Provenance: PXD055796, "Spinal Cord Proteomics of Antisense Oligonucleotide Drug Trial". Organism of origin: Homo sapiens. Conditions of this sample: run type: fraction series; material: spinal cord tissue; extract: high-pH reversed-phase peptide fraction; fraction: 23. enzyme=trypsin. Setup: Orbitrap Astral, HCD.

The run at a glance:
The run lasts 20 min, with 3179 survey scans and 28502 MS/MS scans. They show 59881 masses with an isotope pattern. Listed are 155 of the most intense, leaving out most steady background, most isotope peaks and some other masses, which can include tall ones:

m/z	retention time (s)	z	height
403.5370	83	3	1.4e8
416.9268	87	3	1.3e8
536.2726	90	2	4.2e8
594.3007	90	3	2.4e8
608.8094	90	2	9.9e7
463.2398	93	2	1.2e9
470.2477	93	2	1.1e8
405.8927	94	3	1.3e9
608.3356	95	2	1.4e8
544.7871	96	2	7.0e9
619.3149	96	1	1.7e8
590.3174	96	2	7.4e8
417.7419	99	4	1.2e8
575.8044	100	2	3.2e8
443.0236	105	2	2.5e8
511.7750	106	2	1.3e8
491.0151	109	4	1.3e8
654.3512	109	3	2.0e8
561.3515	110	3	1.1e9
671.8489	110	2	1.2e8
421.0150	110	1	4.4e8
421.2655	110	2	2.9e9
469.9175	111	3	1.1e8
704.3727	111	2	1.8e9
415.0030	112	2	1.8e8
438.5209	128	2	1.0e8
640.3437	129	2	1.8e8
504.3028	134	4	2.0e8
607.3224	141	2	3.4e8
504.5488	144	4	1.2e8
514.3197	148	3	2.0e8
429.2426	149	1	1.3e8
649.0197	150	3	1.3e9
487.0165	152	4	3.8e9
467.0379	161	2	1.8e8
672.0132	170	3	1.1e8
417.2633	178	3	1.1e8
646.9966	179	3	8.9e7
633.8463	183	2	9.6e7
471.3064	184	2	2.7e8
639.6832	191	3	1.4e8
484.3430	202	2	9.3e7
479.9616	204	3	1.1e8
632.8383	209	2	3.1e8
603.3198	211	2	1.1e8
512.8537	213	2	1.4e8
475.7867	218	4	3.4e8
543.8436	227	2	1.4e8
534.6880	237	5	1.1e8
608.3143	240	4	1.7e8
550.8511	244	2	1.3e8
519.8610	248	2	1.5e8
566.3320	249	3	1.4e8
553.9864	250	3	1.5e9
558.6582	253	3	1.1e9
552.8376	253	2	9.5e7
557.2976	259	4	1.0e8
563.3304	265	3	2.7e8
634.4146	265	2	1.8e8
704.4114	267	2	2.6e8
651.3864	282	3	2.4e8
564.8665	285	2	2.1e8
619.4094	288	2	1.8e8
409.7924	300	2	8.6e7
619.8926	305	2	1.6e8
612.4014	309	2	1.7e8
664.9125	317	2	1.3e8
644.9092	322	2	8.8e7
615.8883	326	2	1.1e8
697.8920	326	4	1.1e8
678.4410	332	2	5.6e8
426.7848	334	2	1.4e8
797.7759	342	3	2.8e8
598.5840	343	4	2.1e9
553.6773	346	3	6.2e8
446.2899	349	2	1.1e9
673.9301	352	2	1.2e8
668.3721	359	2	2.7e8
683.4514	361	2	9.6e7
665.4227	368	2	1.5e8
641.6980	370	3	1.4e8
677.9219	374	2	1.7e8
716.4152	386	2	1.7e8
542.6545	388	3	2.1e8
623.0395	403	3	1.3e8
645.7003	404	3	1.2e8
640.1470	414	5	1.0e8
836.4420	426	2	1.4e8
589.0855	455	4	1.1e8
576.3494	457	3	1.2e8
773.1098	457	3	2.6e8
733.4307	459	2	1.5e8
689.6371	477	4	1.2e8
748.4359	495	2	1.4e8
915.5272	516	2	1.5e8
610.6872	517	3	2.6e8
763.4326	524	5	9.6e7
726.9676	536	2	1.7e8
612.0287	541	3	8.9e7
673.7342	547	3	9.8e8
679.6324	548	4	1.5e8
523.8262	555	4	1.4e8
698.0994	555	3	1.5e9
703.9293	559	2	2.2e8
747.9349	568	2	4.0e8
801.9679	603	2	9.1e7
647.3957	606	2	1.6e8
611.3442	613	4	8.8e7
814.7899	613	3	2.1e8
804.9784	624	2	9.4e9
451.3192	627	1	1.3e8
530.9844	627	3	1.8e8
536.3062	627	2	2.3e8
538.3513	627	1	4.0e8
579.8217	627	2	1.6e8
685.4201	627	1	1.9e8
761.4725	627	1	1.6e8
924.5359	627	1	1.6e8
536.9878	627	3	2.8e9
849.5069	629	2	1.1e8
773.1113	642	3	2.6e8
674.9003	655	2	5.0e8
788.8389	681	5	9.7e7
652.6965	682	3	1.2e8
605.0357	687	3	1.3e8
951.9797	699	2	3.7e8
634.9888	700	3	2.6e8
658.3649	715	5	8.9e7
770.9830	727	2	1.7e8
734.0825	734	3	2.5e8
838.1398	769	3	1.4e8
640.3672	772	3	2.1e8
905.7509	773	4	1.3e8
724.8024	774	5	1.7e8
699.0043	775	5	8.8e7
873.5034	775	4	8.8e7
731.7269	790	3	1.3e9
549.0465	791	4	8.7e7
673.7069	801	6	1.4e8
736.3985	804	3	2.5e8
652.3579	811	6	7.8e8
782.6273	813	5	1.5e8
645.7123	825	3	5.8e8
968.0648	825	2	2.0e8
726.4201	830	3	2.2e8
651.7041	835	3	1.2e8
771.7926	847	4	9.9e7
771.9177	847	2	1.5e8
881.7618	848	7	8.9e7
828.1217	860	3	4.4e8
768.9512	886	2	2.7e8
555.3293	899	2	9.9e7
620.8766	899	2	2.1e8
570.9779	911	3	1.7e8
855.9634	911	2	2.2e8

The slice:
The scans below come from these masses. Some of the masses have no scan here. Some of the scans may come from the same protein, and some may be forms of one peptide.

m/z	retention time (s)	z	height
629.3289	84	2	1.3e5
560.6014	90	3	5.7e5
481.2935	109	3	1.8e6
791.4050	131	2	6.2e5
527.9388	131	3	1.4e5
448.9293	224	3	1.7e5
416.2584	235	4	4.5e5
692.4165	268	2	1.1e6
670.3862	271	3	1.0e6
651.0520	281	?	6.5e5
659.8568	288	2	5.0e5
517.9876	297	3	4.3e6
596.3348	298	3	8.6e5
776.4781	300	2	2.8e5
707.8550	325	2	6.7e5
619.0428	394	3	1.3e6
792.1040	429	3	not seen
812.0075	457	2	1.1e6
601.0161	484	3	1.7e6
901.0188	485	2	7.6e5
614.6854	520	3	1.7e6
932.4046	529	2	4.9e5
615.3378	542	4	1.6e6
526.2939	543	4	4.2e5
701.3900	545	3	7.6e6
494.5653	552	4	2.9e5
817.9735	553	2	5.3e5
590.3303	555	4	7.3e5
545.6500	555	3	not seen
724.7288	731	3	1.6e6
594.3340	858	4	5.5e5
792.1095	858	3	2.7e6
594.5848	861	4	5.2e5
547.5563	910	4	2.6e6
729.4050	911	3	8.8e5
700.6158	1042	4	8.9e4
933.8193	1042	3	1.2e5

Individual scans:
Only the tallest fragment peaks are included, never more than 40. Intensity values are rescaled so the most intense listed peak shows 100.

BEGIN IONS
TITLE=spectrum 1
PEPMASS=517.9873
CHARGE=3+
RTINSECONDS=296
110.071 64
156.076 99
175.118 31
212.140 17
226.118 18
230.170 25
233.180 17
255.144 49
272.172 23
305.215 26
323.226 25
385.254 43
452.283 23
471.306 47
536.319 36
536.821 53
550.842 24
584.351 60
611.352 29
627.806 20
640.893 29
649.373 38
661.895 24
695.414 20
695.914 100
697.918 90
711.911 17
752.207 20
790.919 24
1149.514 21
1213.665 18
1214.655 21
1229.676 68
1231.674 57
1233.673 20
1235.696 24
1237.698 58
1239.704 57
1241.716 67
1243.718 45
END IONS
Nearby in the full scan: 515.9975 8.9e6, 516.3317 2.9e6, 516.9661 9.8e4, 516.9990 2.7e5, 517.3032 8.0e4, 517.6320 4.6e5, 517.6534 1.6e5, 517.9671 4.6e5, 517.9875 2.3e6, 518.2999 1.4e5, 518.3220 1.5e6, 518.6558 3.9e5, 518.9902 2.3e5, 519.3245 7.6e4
Peak assignments: 584.351: b5++ | 255.144: y2-NH3 | 471.306: b3++ | 385.254: y3 | 175.118: y1 | 640.893: b6++ | 611.352: y5 | 305.215: tag ion | 550.842: y7++ | 272.172: y2 | 452.283: b1
Peptide candidates:
1) (+304.21)-FGK(+304.21)PELPR, high, 99%

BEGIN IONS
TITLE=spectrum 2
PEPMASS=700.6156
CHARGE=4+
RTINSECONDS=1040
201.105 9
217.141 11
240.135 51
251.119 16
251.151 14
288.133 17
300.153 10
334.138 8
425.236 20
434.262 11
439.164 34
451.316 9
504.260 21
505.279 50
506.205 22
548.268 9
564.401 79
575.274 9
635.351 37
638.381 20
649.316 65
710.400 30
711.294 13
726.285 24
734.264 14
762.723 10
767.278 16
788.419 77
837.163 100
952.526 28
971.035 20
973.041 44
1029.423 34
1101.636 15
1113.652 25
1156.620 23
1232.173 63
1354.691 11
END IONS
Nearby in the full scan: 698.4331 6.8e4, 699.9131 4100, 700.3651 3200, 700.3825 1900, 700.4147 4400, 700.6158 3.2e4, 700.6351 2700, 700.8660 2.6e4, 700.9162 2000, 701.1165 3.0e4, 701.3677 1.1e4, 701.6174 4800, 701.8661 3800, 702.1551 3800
Peak assignments: 564.401: y2 | 240.135: int. PAA | 635.351: y9++ | 710.400: b3 | 952.526: b5 | 1156.620: b7 | 300.153: int. IEG | 451.316: y1 | 334.138: int. EGF
Peptide candidates:
1) (+304.21)-EYIIEGFENMPAAFMGMLK(+304.21), fairly high, 90%

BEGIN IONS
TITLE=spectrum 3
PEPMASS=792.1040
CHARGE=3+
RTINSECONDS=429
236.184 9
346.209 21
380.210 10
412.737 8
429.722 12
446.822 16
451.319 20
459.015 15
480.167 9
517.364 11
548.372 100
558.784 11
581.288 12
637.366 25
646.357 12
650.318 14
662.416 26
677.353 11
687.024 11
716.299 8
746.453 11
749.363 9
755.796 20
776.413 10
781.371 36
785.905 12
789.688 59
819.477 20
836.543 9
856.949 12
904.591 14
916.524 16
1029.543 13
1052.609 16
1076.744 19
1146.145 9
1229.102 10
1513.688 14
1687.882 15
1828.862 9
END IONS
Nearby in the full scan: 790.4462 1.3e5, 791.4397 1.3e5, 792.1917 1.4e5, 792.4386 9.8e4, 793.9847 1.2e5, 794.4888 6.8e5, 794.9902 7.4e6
Peak assignments: 548.372: y2 | 662.416: y3 | 451.319: y1 | 819.477: b4
Peptide candidates:
1) (+304.21)-C(+57.02)IIQM(+15.99)SGSTTTIVNPK(+304.21), fairly high, 90%

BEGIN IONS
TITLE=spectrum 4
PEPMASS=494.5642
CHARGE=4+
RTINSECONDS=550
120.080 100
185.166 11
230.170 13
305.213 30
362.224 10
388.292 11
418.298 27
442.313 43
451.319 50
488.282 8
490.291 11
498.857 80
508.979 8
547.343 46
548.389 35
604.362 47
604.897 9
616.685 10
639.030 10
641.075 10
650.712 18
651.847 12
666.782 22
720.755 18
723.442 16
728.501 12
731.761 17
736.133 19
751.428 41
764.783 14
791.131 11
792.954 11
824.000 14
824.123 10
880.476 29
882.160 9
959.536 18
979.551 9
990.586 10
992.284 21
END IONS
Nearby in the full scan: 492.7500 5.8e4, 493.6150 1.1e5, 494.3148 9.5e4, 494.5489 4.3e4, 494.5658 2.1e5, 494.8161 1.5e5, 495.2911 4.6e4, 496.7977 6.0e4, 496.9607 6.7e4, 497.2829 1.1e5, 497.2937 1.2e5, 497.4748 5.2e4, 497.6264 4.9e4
Peak assignments: 120.080: F immonium | 498.857: y3++ | 451.319: y1 | 604.362: b3 | 547.343: b2 | 442.313: y2++ | 751.428: b4 | 548.389: y4++ | 305.213: tag ion | 880.476: b5 | 418.298: b1 | 979.551: b6
Peptide candidates:
1) (+304.21)-IEGFEVLK(+304.21)K(+304.21), high, 99%

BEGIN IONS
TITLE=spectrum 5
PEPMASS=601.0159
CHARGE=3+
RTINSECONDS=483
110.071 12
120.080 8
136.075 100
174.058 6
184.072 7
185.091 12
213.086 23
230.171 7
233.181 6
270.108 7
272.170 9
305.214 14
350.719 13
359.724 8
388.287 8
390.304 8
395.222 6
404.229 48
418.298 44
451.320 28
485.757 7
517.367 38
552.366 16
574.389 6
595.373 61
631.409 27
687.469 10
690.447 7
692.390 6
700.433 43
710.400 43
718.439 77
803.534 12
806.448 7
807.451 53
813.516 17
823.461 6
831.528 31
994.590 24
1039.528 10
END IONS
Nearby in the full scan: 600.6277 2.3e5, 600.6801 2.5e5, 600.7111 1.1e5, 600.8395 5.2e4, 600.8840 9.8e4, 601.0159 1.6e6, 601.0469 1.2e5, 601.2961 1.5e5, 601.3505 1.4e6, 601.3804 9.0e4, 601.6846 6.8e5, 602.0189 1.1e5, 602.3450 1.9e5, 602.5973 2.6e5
Peak assignments: 136.075: Y immonium | 718.439: b4 | 595.373: y3 | 807.451: y5 | 404.229: y5++ | 418.298: b1 | 700.433: b4-H2O | 710.400: y4 | 517.367: b2 | 831.528: b5 | 451.320: y1 | 631.409: b3 | 994.590: b6 | 213.086: int. PD | 813.516: b5-H2O | 305.214: tag ion | 185.091: int. PD-CO | 803.534: a5 | 390.304: a1 | 270.108: int. PDG | 690.447: a4 | 485.757: y6++ | 692.390: y4-H2O | 395.222: y5-H2O++
Peptide candidates:
1) (+304.21)-LVNSLYPDGSK(+304.21), high, 99%

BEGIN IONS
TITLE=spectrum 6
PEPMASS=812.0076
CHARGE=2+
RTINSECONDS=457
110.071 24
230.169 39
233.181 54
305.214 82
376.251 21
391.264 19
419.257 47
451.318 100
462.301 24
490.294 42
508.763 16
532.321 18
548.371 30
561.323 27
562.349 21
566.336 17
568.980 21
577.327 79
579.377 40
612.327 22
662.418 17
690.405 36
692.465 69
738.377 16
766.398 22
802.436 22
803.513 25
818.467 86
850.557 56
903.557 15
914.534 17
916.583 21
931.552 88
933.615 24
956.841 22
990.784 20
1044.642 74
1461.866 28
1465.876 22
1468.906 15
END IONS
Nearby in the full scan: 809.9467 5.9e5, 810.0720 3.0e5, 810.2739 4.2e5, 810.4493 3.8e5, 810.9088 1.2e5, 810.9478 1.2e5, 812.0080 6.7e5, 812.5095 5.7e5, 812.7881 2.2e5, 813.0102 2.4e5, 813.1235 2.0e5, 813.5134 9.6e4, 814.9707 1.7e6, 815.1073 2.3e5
Peak assignments: 451.318: y1 | 931.552: b6 | 818.467: b5 | 305.214: tag ion | 577.327: b3 | 1044.642: b7 | 692.465: y3 | 419.257: b1 | 490.294: b2 | 579.377: y2 | 690.405: b4 | 462.301: a2 | 933.615: y5 | 562.349: y2-NH3 | 916.583: y5-NH3 | 391.264: a1 | 914.534: b6-NH3 | 662.418: a4 | 903.557: a6
Peptide candidates:
1) (+304.21)-NASLQLLQK(+304.21), high, 99%

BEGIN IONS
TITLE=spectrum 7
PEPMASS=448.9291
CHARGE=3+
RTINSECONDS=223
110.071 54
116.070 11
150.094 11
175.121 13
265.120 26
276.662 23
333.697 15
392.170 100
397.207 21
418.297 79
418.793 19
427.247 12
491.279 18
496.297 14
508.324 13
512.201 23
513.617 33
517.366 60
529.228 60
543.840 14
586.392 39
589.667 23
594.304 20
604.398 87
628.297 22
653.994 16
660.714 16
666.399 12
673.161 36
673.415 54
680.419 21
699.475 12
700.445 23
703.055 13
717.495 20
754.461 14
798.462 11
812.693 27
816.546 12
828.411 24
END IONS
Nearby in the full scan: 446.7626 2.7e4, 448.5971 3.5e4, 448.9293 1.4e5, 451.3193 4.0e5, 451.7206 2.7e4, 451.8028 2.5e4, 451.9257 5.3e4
Peak assignments: 392.170: y3 | 604.398: b3 | 418.297: b1 | 529.228: y4 | 517.366: b2 | 110.071: H immonium | 586.392: b3-H2O | 265.120: y4++ | 828.411: y7 | 512.201: y4-NH3 | 628.297: y5 | 175.121: y1 | 699.475: b4-H2O | 816.546: b5
Peptide candidates:
1) (+304.21)-LVSIVHGC(+57.02)R, high, 99%

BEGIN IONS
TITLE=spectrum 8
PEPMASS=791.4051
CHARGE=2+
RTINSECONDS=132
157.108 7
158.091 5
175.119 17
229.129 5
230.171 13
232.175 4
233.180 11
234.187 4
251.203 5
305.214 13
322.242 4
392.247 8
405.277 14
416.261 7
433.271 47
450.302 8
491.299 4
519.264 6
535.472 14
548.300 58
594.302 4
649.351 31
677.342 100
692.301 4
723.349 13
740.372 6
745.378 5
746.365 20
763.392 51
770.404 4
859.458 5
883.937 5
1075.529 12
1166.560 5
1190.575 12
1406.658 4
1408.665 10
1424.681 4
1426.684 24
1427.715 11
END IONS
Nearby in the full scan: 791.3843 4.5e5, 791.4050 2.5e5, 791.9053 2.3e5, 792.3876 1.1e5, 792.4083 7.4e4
Peak assignments: 746.365: y7 | 175.119: y1 | 723.349: b4 | 305.214: tag ion | 1075.529: y10 | 1190.575: y11 | 392.247: b1 | 157.108: y1-H2O | 416.261: y4 | 229.129: y2-NH3 | 158.091: y1-NH3 | 1166.560: b8 | 859.458: y8 | 594.302: b3
Peptide candidates:
1) (+304.21)-SDSELNSEVAAR, high, 99%

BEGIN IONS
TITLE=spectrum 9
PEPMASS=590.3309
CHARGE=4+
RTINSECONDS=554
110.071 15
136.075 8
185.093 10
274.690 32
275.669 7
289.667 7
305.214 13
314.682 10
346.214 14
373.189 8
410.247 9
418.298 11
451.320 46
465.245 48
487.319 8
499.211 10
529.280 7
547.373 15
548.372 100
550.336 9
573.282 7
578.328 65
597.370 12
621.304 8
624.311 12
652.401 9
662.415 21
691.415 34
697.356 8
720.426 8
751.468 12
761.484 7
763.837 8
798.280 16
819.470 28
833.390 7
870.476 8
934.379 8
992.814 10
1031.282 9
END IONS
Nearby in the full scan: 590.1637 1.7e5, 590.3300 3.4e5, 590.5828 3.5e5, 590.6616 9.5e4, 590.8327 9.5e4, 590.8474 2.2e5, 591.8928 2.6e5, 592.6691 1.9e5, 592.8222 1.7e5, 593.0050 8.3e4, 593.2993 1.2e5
Against scan 3, the neutral mass is about 16.00 Da lighter. Recurring here: that scan's b4, y1, y2 and y3.
Peak assignments: 548.372: y2 | 578.328: b2 | 465.245: b1 | 451.320: y1 | 691.415: b3 | 274.690: y2++ | 819.470: b4 | 662.415: y3 | 305.214: tag ion | 550.336: a2 | 373.189: int. IQM | 761.484: y4
Peptide candidates:
1) (+304.21)-C(+57.02)IIQMSGSTTTIVNPK(+304.21), high, 99%

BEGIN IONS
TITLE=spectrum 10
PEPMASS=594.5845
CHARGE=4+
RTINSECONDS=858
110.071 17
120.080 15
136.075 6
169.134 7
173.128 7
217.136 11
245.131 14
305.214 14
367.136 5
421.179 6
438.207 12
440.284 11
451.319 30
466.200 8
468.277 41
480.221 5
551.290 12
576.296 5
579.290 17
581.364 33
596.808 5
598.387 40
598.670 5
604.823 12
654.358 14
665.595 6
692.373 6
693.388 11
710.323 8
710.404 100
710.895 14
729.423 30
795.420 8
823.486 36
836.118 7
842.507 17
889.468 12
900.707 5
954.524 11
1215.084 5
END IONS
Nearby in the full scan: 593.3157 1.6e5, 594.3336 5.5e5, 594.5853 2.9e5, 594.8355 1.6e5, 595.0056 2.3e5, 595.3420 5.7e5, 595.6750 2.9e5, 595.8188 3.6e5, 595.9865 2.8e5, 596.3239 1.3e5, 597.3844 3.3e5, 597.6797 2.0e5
Peak assignments: 710.404: b3 | 468.277: b1 | 598.387: y2 | 823.486: b4 | 581.364: b2 | 729.423: y3 | 451.319: y1 | 842.507: y4 | 110.071: H immonium | 120.080: F immonium | 710.895: y9++ | 654.358: y8++ | 245.131: int. LM | 305.214: tag ion | 604.823: y7++ | 954.524: b5 | 440.284: a1 | 217.136: int. LM-CO | 466.200: int. VNDH | 136.075: Y immonium | 367.136: int. NDH | 480.221: int. NDHL
Peptide candidates:
1) (+304.21)-YIELMIVNDHLMFK(+304.21) with an M+1 precursor, high, 99%

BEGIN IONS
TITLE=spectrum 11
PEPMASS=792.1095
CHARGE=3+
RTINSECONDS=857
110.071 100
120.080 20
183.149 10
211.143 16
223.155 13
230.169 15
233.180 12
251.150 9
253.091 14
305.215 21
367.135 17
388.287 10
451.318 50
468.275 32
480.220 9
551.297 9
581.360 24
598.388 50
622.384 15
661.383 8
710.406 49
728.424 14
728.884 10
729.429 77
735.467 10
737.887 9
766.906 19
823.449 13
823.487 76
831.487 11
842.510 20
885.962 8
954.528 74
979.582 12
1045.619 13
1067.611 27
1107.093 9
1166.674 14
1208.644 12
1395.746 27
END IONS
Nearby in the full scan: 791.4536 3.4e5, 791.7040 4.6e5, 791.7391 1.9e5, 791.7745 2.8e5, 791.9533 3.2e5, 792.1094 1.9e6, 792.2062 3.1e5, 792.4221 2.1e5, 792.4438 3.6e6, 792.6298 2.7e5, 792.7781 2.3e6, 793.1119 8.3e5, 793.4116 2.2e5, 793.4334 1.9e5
Peak assignments: 110.071: H immonium | 729.429: y3 | 823.487: b4 | 954.528: b5 | 598.388: y2 | 451.318: y1 | 710.406: b3 | 468.275: b1 | 1067.611: b6 | 1395.746: b9 | 581.360: b2 | 305.215: tag ion | 120.080: F immonium | 842.510: y4 | 766.906: b10++ | 367.135: int. NDH | 253.091: int. DH | 1166.674: b7 | 223.155: int. HL-CO | 823.449: b11++ | 1208.644: y7 | 480.220: int. NDHL | 251.150: int. HL
Peptide candidates:
1) (+304.21)-YIELMIVNDHLMFK(+304.21), high, 99%

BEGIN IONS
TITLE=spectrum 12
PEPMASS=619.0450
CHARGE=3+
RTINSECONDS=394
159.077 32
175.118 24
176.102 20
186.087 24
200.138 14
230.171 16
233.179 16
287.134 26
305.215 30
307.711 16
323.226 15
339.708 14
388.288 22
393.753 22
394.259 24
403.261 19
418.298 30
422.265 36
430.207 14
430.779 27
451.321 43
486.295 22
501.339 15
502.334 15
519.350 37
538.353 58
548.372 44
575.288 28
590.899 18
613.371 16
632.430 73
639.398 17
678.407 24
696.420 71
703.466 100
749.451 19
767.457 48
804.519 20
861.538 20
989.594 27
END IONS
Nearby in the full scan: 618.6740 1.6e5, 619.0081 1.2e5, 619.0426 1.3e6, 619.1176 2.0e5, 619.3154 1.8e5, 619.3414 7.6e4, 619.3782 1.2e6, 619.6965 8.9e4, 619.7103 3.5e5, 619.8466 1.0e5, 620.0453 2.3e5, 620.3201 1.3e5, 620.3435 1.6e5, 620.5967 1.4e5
Peak assignments: 703.466: b4 | 632.430: b3 | 696.420: y4 | 538.353: y2 | 767.457: y5 | 451.321: y1 | 519.350: b2 | 159.077: int. TG | 418.298: b1 | 305.215: tag ion | 989.594: b7 | 287.134: int. TGQ | 678.407: y4-H2O | 186.087: int. GQ | 804.519: b5 | 861.538: b6 | 749.451: y5-H2O | 639.398: y3 | 613.371: precursor-NH3+++ | 501.339: b2-H2O | 339.708: y4-H2O++
Peptide candidates:
1) (+304.21)-ITIATGQVAGTSK(+304.21), high, 99%

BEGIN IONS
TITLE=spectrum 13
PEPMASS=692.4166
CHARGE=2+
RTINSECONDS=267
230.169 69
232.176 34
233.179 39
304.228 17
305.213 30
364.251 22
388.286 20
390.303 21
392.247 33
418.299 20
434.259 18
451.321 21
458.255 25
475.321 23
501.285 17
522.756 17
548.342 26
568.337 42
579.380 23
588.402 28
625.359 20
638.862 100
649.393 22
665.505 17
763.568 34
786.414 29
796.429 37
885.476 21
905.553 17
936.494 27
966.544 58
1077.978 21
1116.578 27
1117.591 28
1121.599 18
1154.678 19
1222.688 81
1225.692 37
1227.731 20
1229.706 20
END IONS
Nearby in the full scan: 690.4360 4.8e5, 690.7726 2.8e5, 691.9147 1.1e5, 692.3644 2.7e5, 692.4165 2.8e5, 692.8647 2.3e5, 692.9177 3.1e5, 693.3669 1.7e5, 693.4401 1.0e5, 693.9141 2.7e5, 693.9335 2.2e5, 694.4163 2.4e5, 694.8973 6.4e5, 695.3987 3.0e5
Peak assignments: 966.544: y6 | 796.429: y4 | 305.213: tag ion | 588.402: b3 | 579.380: y2 | 475.321: b2 | 390.303: a1 | 451.321: y1 | 418.299: b1
Peptide candidates:
1) (+304.21)-LGLGC(+57.02)QK(+304.21), fairly high, 95%

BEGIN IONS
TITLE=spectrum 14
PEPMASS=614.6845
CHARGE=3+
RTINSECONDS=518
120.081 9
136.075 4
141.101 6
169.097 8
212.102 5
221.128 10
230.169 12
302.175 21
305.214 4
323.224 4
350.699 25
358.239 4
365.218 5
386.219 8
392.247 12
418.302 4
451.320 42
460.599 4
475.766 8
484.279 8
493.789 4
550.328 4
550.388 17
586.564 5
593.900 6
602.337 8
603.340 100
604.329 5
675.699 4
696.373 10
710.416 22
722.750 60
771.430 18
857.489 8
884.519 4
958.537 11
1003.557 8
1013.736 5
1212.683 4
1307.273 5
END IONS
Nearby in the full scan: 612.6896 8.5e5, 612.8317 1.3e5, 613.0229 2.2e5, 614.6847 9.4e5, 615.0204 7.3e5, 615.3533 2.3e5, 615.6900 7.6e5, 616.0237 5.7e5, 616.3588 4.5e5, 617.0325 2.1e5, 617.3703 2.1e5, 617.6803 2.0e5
Peak assignments: 603.340: b3 | 451.320: y1 | 710.416: y3 | 771.430: b5 | 550.388: y2 | 392.247: b1 | 958.537: y5 | 120.081: F immonium | 857.489: y4 | 169.097: int. PA | 141.101: int. PA-CO | 212.102: int. PN | 305.214: tag ion | 884.519: b6
Peptide candidates:
1) (+304.21)-SPNPALTFC(+57.02)VK(+304.21), high, 99%

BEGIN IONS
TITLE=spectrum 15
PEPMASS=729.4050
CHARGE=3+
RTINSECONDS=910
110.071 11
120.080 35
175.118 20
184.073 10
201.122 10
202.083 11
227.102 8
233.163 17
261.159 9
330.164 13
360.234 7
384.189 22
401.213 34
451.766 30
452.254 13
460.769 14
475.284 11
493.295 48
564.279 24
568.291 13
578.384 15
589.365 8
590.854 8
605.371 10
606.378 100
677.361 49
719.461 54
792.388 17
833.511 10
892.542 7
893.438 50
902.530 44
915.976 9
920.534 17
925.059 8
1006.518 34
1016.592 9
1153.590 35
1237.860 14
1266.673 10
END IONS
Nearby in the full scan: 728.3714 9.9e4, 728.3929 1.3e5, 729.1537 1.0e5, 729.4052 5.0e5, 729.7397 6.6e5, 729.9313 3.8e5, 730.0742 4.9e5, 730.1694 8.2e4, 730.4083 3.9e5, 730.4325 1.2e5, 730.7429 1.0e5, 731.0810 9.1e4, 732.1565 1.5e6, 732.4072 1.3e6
Peak assignments: 606.378: b3 | 719.461: b4 | 893.438: y7 | 677.361: y5 | 493.295: b2 | 902.530: b6-H2O | 120.080: F immonium | 1153.590: y9 | 1006.518: y8 | 401.213: y3 | 564.279: y4 | 384.189: y3-NH3 | 175.118: y1 | 920.534: b6 | 792.388: y6 | 233.163: int. LF-CO | 578.384: a3 | 568.291: y9-H2O++ | 330.164: int. LTD | 475.284: b2-H2O | 202.083: int. NS | 184.073: int. NS-H2O | 201.122: int. SL | 1266.673: y10 | 833.511: b5 | 261.159: int. LF | 1016.592: b7-NH3 | 227.102: int. PE | 892.542: a6
Peptide candidates:
1) (+304.21)-STLINSLFLTDLYPER, high, 99%

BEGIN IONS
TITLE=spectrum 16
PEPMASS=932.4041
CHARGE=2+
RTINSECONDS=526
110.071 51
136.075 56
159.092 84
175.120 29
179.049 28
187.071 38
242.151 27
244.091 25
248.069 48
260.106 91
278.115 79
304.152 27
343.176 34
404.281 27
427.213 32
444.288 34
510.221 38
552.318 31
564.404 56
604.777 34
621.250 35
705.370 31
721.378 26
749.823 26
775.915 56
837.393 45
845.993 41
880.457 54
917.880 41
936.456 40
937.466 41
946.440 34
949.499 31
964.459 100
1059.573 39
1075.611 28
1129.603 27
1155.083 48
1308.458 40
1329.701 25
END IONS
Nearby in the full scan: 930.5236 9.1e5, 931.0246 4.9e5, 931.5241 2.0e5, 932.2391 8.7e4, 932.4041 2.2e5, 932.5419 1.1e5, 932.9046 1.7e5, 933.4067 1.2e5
Peak assignments: 964.459: b6 | 260.106: y2-H2O | 159.092: W immonium | 278.115: y2 | 136.075: Y immonium | 937.466: a6 isotope | 936.456: a6 | 946.440: b6-H2O | 404.281: b1 | 721.378: b4
Peptide candidates:
1) (+304.21)-VDSDDQWGEYSC(+57.02)V, low, 60%

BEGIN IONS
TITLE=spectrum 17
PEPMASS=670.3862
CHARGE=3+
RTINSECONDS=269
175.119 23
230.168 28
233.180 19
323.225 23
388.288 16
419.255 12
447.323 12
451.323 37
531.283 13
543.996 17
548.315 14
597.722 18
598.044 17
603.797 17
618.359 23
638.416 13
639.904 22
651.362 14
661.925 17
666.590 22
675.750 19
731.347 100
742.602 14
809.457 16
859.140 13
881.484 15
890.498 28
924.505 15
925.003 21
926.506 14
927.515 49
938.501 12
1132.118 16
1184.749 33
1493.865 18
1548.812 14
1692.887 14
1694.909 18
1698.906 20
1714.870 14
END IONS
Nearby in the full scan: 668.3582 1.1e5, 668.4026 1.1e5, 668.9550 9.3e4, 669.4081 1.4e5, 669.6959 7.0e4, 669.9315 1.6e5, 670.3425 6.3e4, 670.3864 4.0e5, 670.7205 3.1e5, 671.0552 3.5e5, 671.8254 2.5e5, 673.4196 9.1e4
Peak assignments: 731.347: y6 | 175.119: y1 | 639.904: b6++ | 809.457: y11++
Peptide candidates:
1) (+304.21)-SNLNLK(+304.21)PGEC(+57.02)LR, low, 40%

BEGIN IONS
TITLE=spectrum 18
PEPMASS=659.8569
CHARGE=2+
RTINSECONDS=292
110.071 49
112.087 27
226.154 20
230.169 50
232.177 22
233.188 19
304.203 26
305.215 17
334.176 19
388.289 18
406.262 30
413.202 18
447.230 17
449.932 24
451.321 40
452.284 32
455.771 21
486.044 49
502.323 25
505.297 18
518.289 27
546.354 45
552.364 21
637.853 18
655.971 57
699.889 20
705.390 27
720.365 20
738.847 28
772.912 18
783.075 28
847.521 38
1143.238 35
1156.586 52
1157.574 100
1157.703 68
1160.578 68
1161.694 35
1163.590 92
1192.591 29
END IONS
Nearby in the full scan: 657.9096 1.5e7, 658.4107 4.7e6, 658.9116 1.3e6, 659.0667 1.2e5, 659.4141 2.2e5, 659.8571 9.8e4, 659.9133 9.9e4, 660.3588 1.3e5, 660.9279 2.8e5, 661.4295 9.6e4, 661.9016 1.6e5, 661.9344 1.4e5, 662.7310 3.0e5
Peak assignments: 452.284: b1 | 112.087: R-NH3 immonium | 720.365: y7 | 447.230: y4 | 305.215: tag ion
Peptide candidates:
1) (+304.21)-FFVSSSQGR, fairly high, 90%

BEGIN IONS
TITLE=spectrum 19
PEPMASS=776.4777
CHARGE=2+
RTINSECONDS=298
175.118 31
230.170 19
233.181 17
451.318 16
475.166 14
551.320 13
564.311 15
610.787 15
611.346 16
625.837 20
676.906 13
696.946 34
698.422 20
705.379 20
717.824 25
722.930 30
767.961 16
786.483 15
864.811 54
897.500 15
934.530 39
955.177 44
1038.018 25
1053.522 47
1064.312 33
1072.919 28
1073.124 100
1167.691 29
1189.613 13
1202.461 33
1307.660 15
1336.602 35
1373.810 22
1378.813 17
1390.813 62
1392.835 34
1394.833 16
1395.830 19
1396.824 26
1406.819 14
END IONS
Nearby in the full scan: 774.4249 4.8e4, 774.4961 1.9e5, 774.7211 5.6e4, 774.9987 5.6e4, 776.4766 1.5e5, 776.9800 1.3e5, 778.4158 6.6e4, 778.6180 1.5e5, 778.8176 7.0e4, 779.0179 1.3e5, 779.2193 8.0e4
Peak assignments: 175.118: y1 | 1167.691: b5 | 767.961: precursor-NH3++ | 611.346: y5
Peptide candidates:
1) (+304.21)-FGK(+304.21)PELPR, fairly high, 90%

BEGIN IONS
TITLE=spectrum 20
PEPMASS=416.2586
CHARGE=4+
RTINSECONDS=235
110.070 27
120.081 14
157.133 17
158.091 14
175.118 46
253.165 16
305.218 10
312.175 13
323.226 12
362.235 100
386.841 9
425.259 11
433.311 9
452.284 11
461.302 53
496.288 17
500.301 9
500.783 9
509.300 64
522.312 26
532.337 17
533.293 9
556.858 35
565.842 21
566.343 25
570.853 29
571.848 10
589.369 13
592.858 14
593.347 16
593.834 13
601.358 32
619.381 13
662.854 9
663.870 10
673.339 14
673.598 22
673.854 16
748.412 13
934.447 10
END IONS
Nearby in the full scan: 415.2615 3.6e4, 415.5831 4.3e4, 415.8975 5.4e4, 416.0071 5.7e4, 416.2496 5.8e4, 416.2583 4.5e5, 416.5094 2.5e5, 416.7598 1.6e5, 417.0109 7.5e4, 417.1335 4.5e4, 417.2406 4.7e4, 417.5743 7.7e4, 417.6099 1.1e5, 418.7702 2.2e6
Peak assignments: 362.235: b1 | 509.300: y8++ | 461.302: b2 | 175.118: y1 | 601.358: y10++ | 570.853: b8++ | 110.070: H immonium | 522.312: y4 | 566.343: y9++ isotope | 565.842: y9++ | 532.337: b3 | 496.288: int. LRPE | 158.091: y1-NH3 | 312.175: y2 | 619.381: b9++ | 748.412: y6 | 425.259: y3 | 500.301: y8-H2O++ | 500.783: y8-NH3++ | 433.311: a2
Peptide candidates:
1) (+304.21)-GVALLRPEPLHR, high, 99%

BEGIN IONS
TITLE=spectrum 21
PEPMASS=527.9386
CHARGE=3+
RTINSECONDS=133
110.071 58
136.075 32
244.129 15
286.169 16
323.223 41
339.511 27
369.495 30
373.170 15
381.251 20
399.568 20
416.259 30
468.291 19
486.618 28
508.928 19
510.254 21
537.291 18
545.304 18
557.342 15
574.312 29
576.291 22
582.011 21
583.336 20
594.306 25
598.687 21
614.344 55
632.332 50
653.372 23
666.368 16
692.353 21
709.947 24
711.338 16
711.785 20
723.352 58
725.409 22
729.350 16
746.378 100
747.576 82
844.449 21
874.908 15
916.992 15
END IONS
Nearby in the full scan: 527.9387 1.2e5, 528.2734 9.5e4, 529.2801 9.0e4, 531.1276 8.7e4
The same neutral mass as scan 8, in a different charge state and at about the same time. The peaks in common include that scan's b3, b4, y4 and y7.
Peak assignments: 746.378: y7 | 723.352: b4 | 632.332: y6 | 416.259: y4 | 594.306: b3 | 576.291: b3-H2O | 545.304: y5 | 729.350: y7-NH3
Peptide candidates:
1) (+304.21)-SDSELNSEVAAR, high, 99%

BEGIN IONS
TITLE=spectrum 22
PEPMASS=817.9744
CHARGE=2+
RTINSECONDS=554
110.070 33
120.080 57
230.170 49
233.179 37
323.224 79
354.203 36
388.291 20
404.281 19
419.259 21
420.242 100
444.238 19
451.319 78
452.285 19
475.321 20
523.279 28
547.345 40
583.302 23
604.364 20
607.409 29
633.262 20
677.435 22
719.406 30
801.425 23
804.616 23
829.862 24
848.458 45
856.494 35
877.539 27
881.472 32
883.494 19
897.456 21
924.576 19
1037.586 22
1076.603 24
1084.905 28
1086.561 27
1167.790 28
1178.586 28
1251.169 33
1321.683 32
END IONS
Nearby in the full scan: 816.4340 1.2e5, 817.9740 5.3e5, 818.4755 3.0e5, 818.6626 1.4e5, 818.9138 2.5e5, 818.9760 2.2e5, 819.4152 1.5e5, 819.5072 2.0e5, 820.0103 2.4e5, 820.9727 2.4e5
Peak assignments: 420.242: b1 | 451.319: y1 | 120.080: F immonium | 881.472: b5 | 607.409: y3 | 583.302: b2 | 924.576: y6
Peptide candidates:
1) (+304.21)-DYQGLFGVK(+304.21), high, 98%

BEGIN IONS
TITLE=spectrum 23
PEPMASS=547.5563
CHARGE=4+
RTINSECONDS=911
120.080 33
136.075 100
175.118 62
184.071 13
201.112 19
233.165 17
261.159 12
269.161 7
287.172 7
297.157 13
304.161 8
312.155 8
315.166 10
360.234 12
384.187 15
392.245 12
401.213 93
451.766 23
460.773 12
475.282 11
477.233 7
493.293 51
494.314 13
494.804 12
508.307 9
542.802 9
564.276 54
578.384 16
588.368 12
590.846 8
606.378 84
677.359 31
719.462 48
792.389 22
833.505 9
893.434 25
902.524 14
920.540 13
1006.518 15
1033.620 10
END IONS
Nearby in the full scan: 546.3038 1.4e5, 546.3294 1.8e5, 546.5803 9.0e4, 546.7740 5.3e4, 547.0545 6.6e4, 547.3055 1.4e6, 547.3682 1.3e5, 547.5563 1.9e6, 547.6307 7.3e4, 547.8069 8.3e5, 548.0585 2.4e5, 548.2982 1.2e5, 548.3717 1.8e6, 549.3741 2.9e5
Peak assignments: 136.075: Y immonium | 401.213: y3 | 606.378: b3 | 175.118: y1 | 564.276: y4 | 493.293: b2 | 719.462: b4 | 120.080: F immonium | 677.359: y5 | 893.434: y7 | 792.389: y6 | 201.112: y3++ | 233.165: int. LF-CO | 578.384: a3 | 1006.518: y8 | 384.187: y3-NH3 | 902.524: b6-H2O | 920.540: b6 | 297.157: int. INS-H2O | 261.159: int. LF | 392.245: b1 | 588.368: b3-H2O | 475.282: b2-H2O | 315.166: int. INS | 1033.620: b7 | 542.802: precursor-H2O++++ | 833.505: b5 | 304.161: y2 | 477.233: int. FLTD
Peptide candidates:
1) (+304.21)-STLINSLFLTDLYPER with an M+1 precursor, high, 99%

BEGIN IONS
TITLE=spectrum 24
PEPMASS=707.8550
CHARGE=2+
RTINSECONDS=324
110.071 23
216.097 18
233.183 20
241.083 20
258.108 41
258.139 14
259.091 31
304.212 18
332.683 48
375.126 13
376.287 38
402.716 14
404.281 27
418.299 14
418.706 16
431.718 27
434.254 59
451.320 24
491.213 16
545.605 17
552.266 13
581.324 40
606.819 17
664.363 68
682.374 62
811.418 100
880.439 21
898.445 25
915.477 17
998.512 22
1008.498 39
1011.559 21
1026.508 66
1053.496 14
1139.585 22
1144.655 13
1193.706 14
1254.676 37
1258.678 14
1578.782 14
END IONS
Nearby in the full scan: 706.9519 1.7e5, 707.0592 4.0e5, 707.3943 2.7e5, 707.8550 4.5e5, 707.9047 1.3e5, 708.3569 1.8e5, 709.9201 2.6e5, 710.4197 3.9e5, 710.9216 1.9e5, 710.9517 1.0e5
Peak assignments: 811.418: b4 | 664.363: b3-H2O | 1026.508: b6 | 682.374: b3 | 434.254: b1 | 258.108: y2-H2O | 581.324: b2 | 1008.498: b6-H2O | 259.091: y2-NH3 | 898.445: b5 | 998.512: a6 | 1139.585: b7 | 880.439: b5-H2O | 216.097: int. SQ
Peptide candidates:
1) (+304.21)-EFTESQLQE, high, 99%

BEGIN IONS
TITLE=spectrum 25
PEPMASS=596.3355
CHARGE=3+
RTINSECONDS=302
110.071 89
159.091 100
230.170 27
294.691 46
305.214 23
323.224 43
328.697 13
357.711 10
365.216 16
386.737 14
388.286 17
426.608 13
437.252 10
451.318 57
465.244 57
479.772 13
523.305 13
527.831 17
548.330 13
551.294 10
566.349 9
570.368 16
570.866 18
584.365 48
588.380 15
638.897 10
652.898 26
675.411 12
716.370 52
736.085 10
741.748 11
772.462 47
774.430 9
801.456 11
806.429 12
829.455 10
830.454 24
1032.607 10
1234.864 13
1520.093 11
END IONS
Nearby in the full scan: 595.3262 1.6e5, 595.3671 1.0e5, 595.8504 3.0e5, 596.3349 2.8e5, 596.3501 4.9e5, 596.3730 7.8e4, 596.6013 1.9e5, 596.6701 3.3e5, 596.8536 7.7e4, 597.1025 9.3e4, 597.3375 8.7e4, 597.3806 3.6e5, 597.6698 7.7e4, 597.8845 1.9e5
Peak assignments: 159.091: W immonium | 110.071: H immonium | 451.318: y1 | 465.244: b1 | 716.370: b4 | 772.462: y4 | 294.691: y2++ | 305.214: tag ion | 570.368: y2-H2O | 365.216: int. PPGI | 588.380: y2 | 386.737: y4++ | 479.772: y5++ | 675.411: y3 | 801.456: a5 | 551.294: int. PPGIW | 829.455: b5 | 437.252: a1
Peptide candidates:
1) (+304.21)-C(+57.02)PPGIWPSHK(+304.21), high, 99%

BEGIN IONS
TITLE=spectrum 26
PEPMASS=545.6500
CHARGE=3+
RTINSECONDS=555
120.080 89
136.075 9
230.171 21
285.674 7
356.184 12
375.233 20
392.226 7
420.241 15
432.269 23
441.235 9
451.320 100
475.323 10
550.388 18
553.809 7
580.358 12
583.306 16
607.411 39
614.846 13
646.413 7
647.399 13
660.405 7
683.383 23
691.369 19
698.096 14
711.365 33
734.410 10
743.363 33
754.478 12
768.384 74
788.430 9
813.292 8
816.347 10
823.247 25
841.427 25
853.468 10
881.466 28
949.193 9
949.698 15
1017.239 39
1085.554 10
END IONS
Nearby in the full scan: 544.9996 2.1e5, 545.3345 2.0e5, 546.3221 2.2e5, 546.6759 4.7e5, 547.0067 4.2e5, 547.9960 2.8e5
Same neutral mass as scan 22, in a different charge state and at about the same time. The peaks in common include that scan's b1, b2, b5, y1 and y3.
Peak assignments: 451.320: y1 | 120.080: F immonium | 768.384: b4 | 607.411: y3 | 711.365: b3 | 881.466: b5 | 550.388: y2 | 583.306: b2 | 420.241: b1 | 754.478: y4 | 1085.554: b7 | 853.468: a5 | 136.075: Y immonium
Peptide candidates:
1) (+304.21)-DYQGLFGVK(+304.21), high, 99%

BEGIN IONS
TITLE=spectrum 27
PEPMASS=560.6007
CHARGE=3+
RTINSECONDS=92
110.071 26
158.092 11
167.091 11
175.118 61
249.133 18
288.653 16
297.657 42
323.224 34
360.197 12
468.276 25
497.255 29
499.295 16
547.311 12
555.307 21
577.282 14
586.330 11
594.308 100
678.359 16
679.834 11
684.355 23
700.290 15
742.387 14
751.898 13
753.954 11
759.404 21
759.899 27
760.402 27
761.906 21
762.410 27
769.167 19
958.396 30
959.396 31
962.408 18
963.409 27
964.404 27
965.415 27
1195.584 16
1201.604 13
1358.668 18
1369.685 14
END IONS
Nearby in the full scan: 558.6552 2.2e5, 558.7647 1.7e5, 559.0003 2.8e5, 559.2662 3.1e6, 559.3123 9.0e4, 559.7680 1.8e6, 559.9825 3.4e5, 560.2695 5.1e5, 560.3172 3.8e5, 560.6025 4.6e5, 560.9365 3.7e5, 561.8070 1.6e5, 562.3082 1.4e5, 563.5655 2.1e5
Peak assignments: 594.308: y5 | 175.118: y1 | 297.657: y5++ | 497.255: y4 | 110.071: H immonium | 468.276: b1 | 684.355: b3 | 555.307: b2 | 249.133: y4++ | 577.282: y5-NH3 | 360.197: y3 | 158.092: y1-NH3
Peptide candidates:
1) (+304.21)-YSETDADPHNAR, high, 99%

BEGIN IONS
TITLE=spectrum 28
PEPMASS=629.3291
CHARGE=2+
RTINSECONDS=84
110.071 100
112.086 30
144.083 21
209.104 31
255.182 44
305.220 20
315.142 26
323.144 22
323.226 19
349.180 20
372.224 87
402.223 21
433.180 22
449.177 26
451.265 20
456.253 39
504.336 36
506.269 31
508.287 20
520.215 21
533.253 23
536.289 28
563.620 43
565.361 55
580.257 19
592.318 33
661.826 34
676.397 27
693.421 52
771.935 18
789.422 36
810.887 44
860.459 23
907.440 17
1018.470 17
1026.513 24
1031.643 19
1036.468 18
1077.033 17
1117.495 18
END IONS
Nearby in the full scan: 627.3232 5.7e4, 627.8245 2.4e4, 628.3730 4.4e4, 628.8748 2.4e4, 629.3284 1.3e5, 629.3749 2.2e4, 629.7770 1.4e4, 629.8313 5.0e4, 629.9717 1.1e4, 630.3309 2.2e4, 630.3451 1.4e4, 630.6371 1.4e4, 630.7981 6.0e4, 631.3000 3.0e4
Peak assignments: 110.071: H immonium | 565.361: y2 | 693.421: y3 | 676.397: y3-NH3 | 323.144: int. NHA | 508.287: y6++ | 451.265: y5++
Peptide candidates:
1) (+42.01)-AENHAQNK(+304.21), high, 99%

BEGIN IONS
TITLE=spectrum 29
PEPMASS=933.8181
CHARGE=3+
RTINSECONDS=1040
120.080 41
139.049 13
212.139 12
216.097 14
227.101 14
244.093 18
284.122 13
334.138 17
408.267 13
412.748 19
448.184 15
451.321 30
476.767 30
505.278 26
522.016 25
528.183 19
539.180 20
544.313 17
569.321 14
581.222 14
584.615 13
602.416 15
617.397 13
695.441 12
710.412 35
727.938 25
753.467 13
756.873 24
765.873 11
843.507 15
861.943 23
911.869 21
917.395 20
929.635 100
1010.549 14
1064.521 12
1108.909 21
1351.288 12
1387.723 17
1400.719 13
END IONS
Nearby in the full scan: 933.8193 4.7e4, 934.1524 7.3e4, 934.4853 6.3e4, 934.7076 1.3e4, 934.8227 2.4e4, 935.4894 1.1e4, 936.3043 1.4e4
Peak assignments: 120.080: F immonium | 710.412: b3 | 451.321: y1 | 569.321: a2 | 1400.719: y10 | 695.441: y3
Peptide candidates:
1) (+304.21)-EYIIEGFENMPAAFMGMLK(+304.21), low, 60%

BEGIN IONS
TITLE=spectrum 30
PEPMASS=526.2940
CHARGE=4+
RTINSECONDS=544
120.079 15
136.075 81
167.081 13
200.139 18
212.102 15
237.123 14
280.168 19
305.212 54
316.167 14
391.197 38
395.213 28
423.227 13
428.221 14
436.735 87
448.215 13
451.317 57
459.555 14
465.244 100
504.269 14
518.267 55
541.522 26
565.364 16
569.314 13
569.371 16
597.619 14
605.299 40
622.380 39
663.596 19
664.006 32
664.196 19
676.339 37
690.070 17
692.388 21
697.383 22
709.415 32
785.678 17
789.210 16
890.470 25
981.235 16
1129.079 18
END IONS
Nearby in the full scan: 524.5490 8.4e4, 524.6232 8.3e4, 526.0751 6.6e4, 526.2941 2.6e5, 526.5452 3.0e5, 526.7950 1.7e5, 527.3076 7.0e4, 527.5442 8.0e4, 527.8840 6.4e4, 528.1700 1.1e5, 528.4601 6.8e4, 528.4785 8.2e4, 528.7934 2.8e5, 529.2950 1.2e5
Peak assignments: 465.244: b1 | 136.075: Y immonium | 451.317: y1 | 305.212: tag ion | 622.380: y3 | 391.197: int. YLN | 676.339: b3 | 709.415: y4 | 890.470: b5 | 692.388: y4-NH3 | 565.364: y2
Peptide candidates:
1) (+304.21)-C(+57.02)PNLTYLNLSGNK(+304.21), high, 99%

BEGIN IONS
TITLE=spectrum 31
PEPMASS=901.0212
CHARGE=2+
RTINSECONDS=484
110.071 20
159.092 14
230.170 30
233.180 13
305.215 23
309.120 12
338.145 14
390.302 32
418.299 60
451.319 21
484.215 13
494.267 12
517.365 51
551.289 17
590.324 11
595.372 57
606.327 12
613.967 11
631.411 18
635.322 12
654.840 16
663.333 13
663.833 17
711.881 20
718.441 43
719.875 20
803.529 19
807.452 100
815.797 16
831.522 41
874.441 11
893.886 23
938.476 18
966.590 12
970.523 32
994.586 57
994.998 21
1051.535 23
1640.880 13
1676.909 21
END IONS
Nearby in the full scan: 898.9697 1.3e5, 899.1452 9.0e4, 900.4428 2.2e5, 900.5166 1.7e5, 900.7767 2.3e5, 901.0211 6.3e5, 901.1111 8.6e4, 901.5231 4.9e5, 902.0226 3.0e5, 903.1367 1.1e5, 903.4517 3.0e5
The same neutral mass as scan 5, at another charge and at about the same time. Shared peaks include scan 5's b2, b3, b4, b5, b6, y1, y3 and y5.
Peak assignments: 807.452: y5 | 418.299: b1 | 595.372: y3 | 994.586: b6 | 517.365: b2 | 718.441: b4 | 831.522: b5 | 390.302: a1 | 970.523: y6 | 305.215: tag ion | 451.319: y1 | 803.529: a5 | 631.411: b3 | 966.590: a6
Peptide candidates:
1) (+304.21)-LVNSLYPDGSK(+304.21), high, 99%

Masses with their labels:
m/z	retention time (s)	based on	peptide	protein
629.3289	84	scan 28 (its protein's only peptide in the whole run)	(+42.01)-AENHAQNK(+304.21)	MOSPD2 (rests on one peptide)
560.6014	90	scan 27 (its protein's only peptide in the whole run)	(+304.21)-YSETDADPHNAR	SCD5 (rests on one peptide)
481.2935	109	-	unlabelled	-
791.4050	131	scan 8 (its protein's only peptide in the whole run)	(+304.21)-SDSELNSEVAAR	CYBRD1 (rests on one peptide)
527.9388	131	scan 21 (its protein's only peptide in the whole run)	(+304.21)-SDSELNSEVAAR	CYBRD1 (rests on one peptide)
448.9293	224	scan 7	(+304.21)-LVSIVHGC(+57.02)R	ESYT1
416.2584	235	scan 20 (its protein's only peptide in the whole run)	(+304.21)-GVALLRPEPLHR	ABHD16A (rests on one peptide)
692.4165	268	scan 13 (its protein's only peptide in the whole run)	(+304.21)-LGLGC(+57.02)QK(+304.21)	ACY1 (rests on one peptide)
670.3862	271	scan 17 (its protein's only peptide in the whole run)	(+304.21)-SNLNLK(+304.21)PGEC(+57.02)LR (only a guess)	LGALS1, if the peptide is right (rests on one peptide)
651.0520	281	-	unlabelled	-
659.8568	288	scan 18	(+304.21)-FFVSSSQGR	BSG
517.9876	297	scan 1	(+304.21)-FGK(+304.21)PELPR	GAK
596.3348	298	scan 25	(+304.21)-C(+57.02)PPGIWPSHK(+304.21)	GAK
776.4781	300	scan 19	(+304.21)-FGK(+304.21)PELPR	GAK
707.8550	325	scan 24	(+304.21)-EFTESQLQE	TAGLN
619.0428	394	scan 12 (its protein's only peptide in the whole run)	(+304.21)-ITIATGQVAGTSK(+304.21)	EML1 (rests on one peptide)
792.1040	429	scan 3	(+304.21)-C(+57.02)IIQM(+15.99)SGSTTTIVNPK(+304.21)	KIF1A
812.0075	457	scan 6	(+304.21)-NASLQLLQK(+304.21)	PHLDB1
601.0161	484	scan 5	(+304.21)-LVNSLYPDGSK(+304.21)	TAGLN
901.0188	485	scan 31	(+304.21)-LVNSLYPDGSK(+304.21)	TAGLN
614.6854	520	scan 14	(+304.21)-SPNPALTFC(+57.02)VK(+304.21)	PHLDB1
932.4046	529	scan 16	(+304.21)-VDSDDQWGEYSC(+57.02)V (uncertain)	BSG, if the peptide is right
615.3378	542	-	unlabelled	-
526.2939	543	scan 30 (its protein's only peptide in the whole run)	(+304.21)-C(+57.02)PNLTYLNLSGNK(+304.21)	ANP32E (rests on one peptide)
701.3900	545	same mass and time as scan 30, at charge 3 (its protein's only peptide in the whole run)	(+304.21)-C(+57.02)PNLTYLNLSGNK(+304.21)	ANP32E (rests on one peptide)
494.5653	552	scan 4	(+304.21)-IEGFEVLK(+304.21)K(+304.21)	PPP1R7
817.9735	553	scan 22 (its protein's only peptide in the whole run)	(+304.21)-DYQGLFGVK(+304.21)	ABLIM1 (rests on one peptide)
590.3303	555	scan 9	(+304.21)-C(+57.02)IIQMSGSTTTIVNPK(+304.21)	KIF1A
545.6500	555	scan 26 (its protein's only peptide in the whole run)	(+304.21)-DYQGLFGVK(+304.21)	ABLIM1 (rests on one peptide)
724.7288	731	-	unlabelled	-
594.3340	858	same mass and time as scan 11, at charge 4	(+304.21)-YIELMIVNDHLMFK(+304.21)	ADAM22
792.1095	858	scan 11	(+304.21)-YIELMIVNDHLMFK(+304.21)	ADAM22
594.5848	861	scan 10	(+304.21)-YIELMIVNDHLMFK(+304.21) with an M+1 precursor	ADAM22
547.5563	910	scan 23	(+304.21)-STLINSLFLTDLYPER with an M+1 precursor	SEPTIN2
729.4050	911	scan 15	(+304.21)-STLINSLFLTDLYPER	SEPTIN2
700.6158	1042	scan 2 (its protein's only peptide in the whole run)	(+304.21)-EYIIEGFENMPAAFMGMLK(+304.21)	PTGR1 (rests on one peptide)
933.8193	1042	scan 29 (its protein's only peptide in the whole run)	(+304.21)-EYIIEGFENMPAAFMGMLK(+304.21) (uncertain)	PTGR1, if the peptide is right (rests on one peptide)

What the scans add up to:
- Scans 1, 19 and 25: 2 peptides of Cyclin-G-associated kinase (GAK, O14976). These scans cover residues 544-553 and 749-756 of its 1311 residues.
- Scans 5, 24 and 31: 2 peptides of Transgelin (TAGLN, Q01995). These scans cover residues 65-75 and 162-170 of its 201 residues.
- Scans 6 and 14: 2 peptides of Pleckstrin homology-like domain family B member 1 (PHLDB1, Q86UU1). These scans cover residues 874-882 and 1332-1342 of its 1377 residues.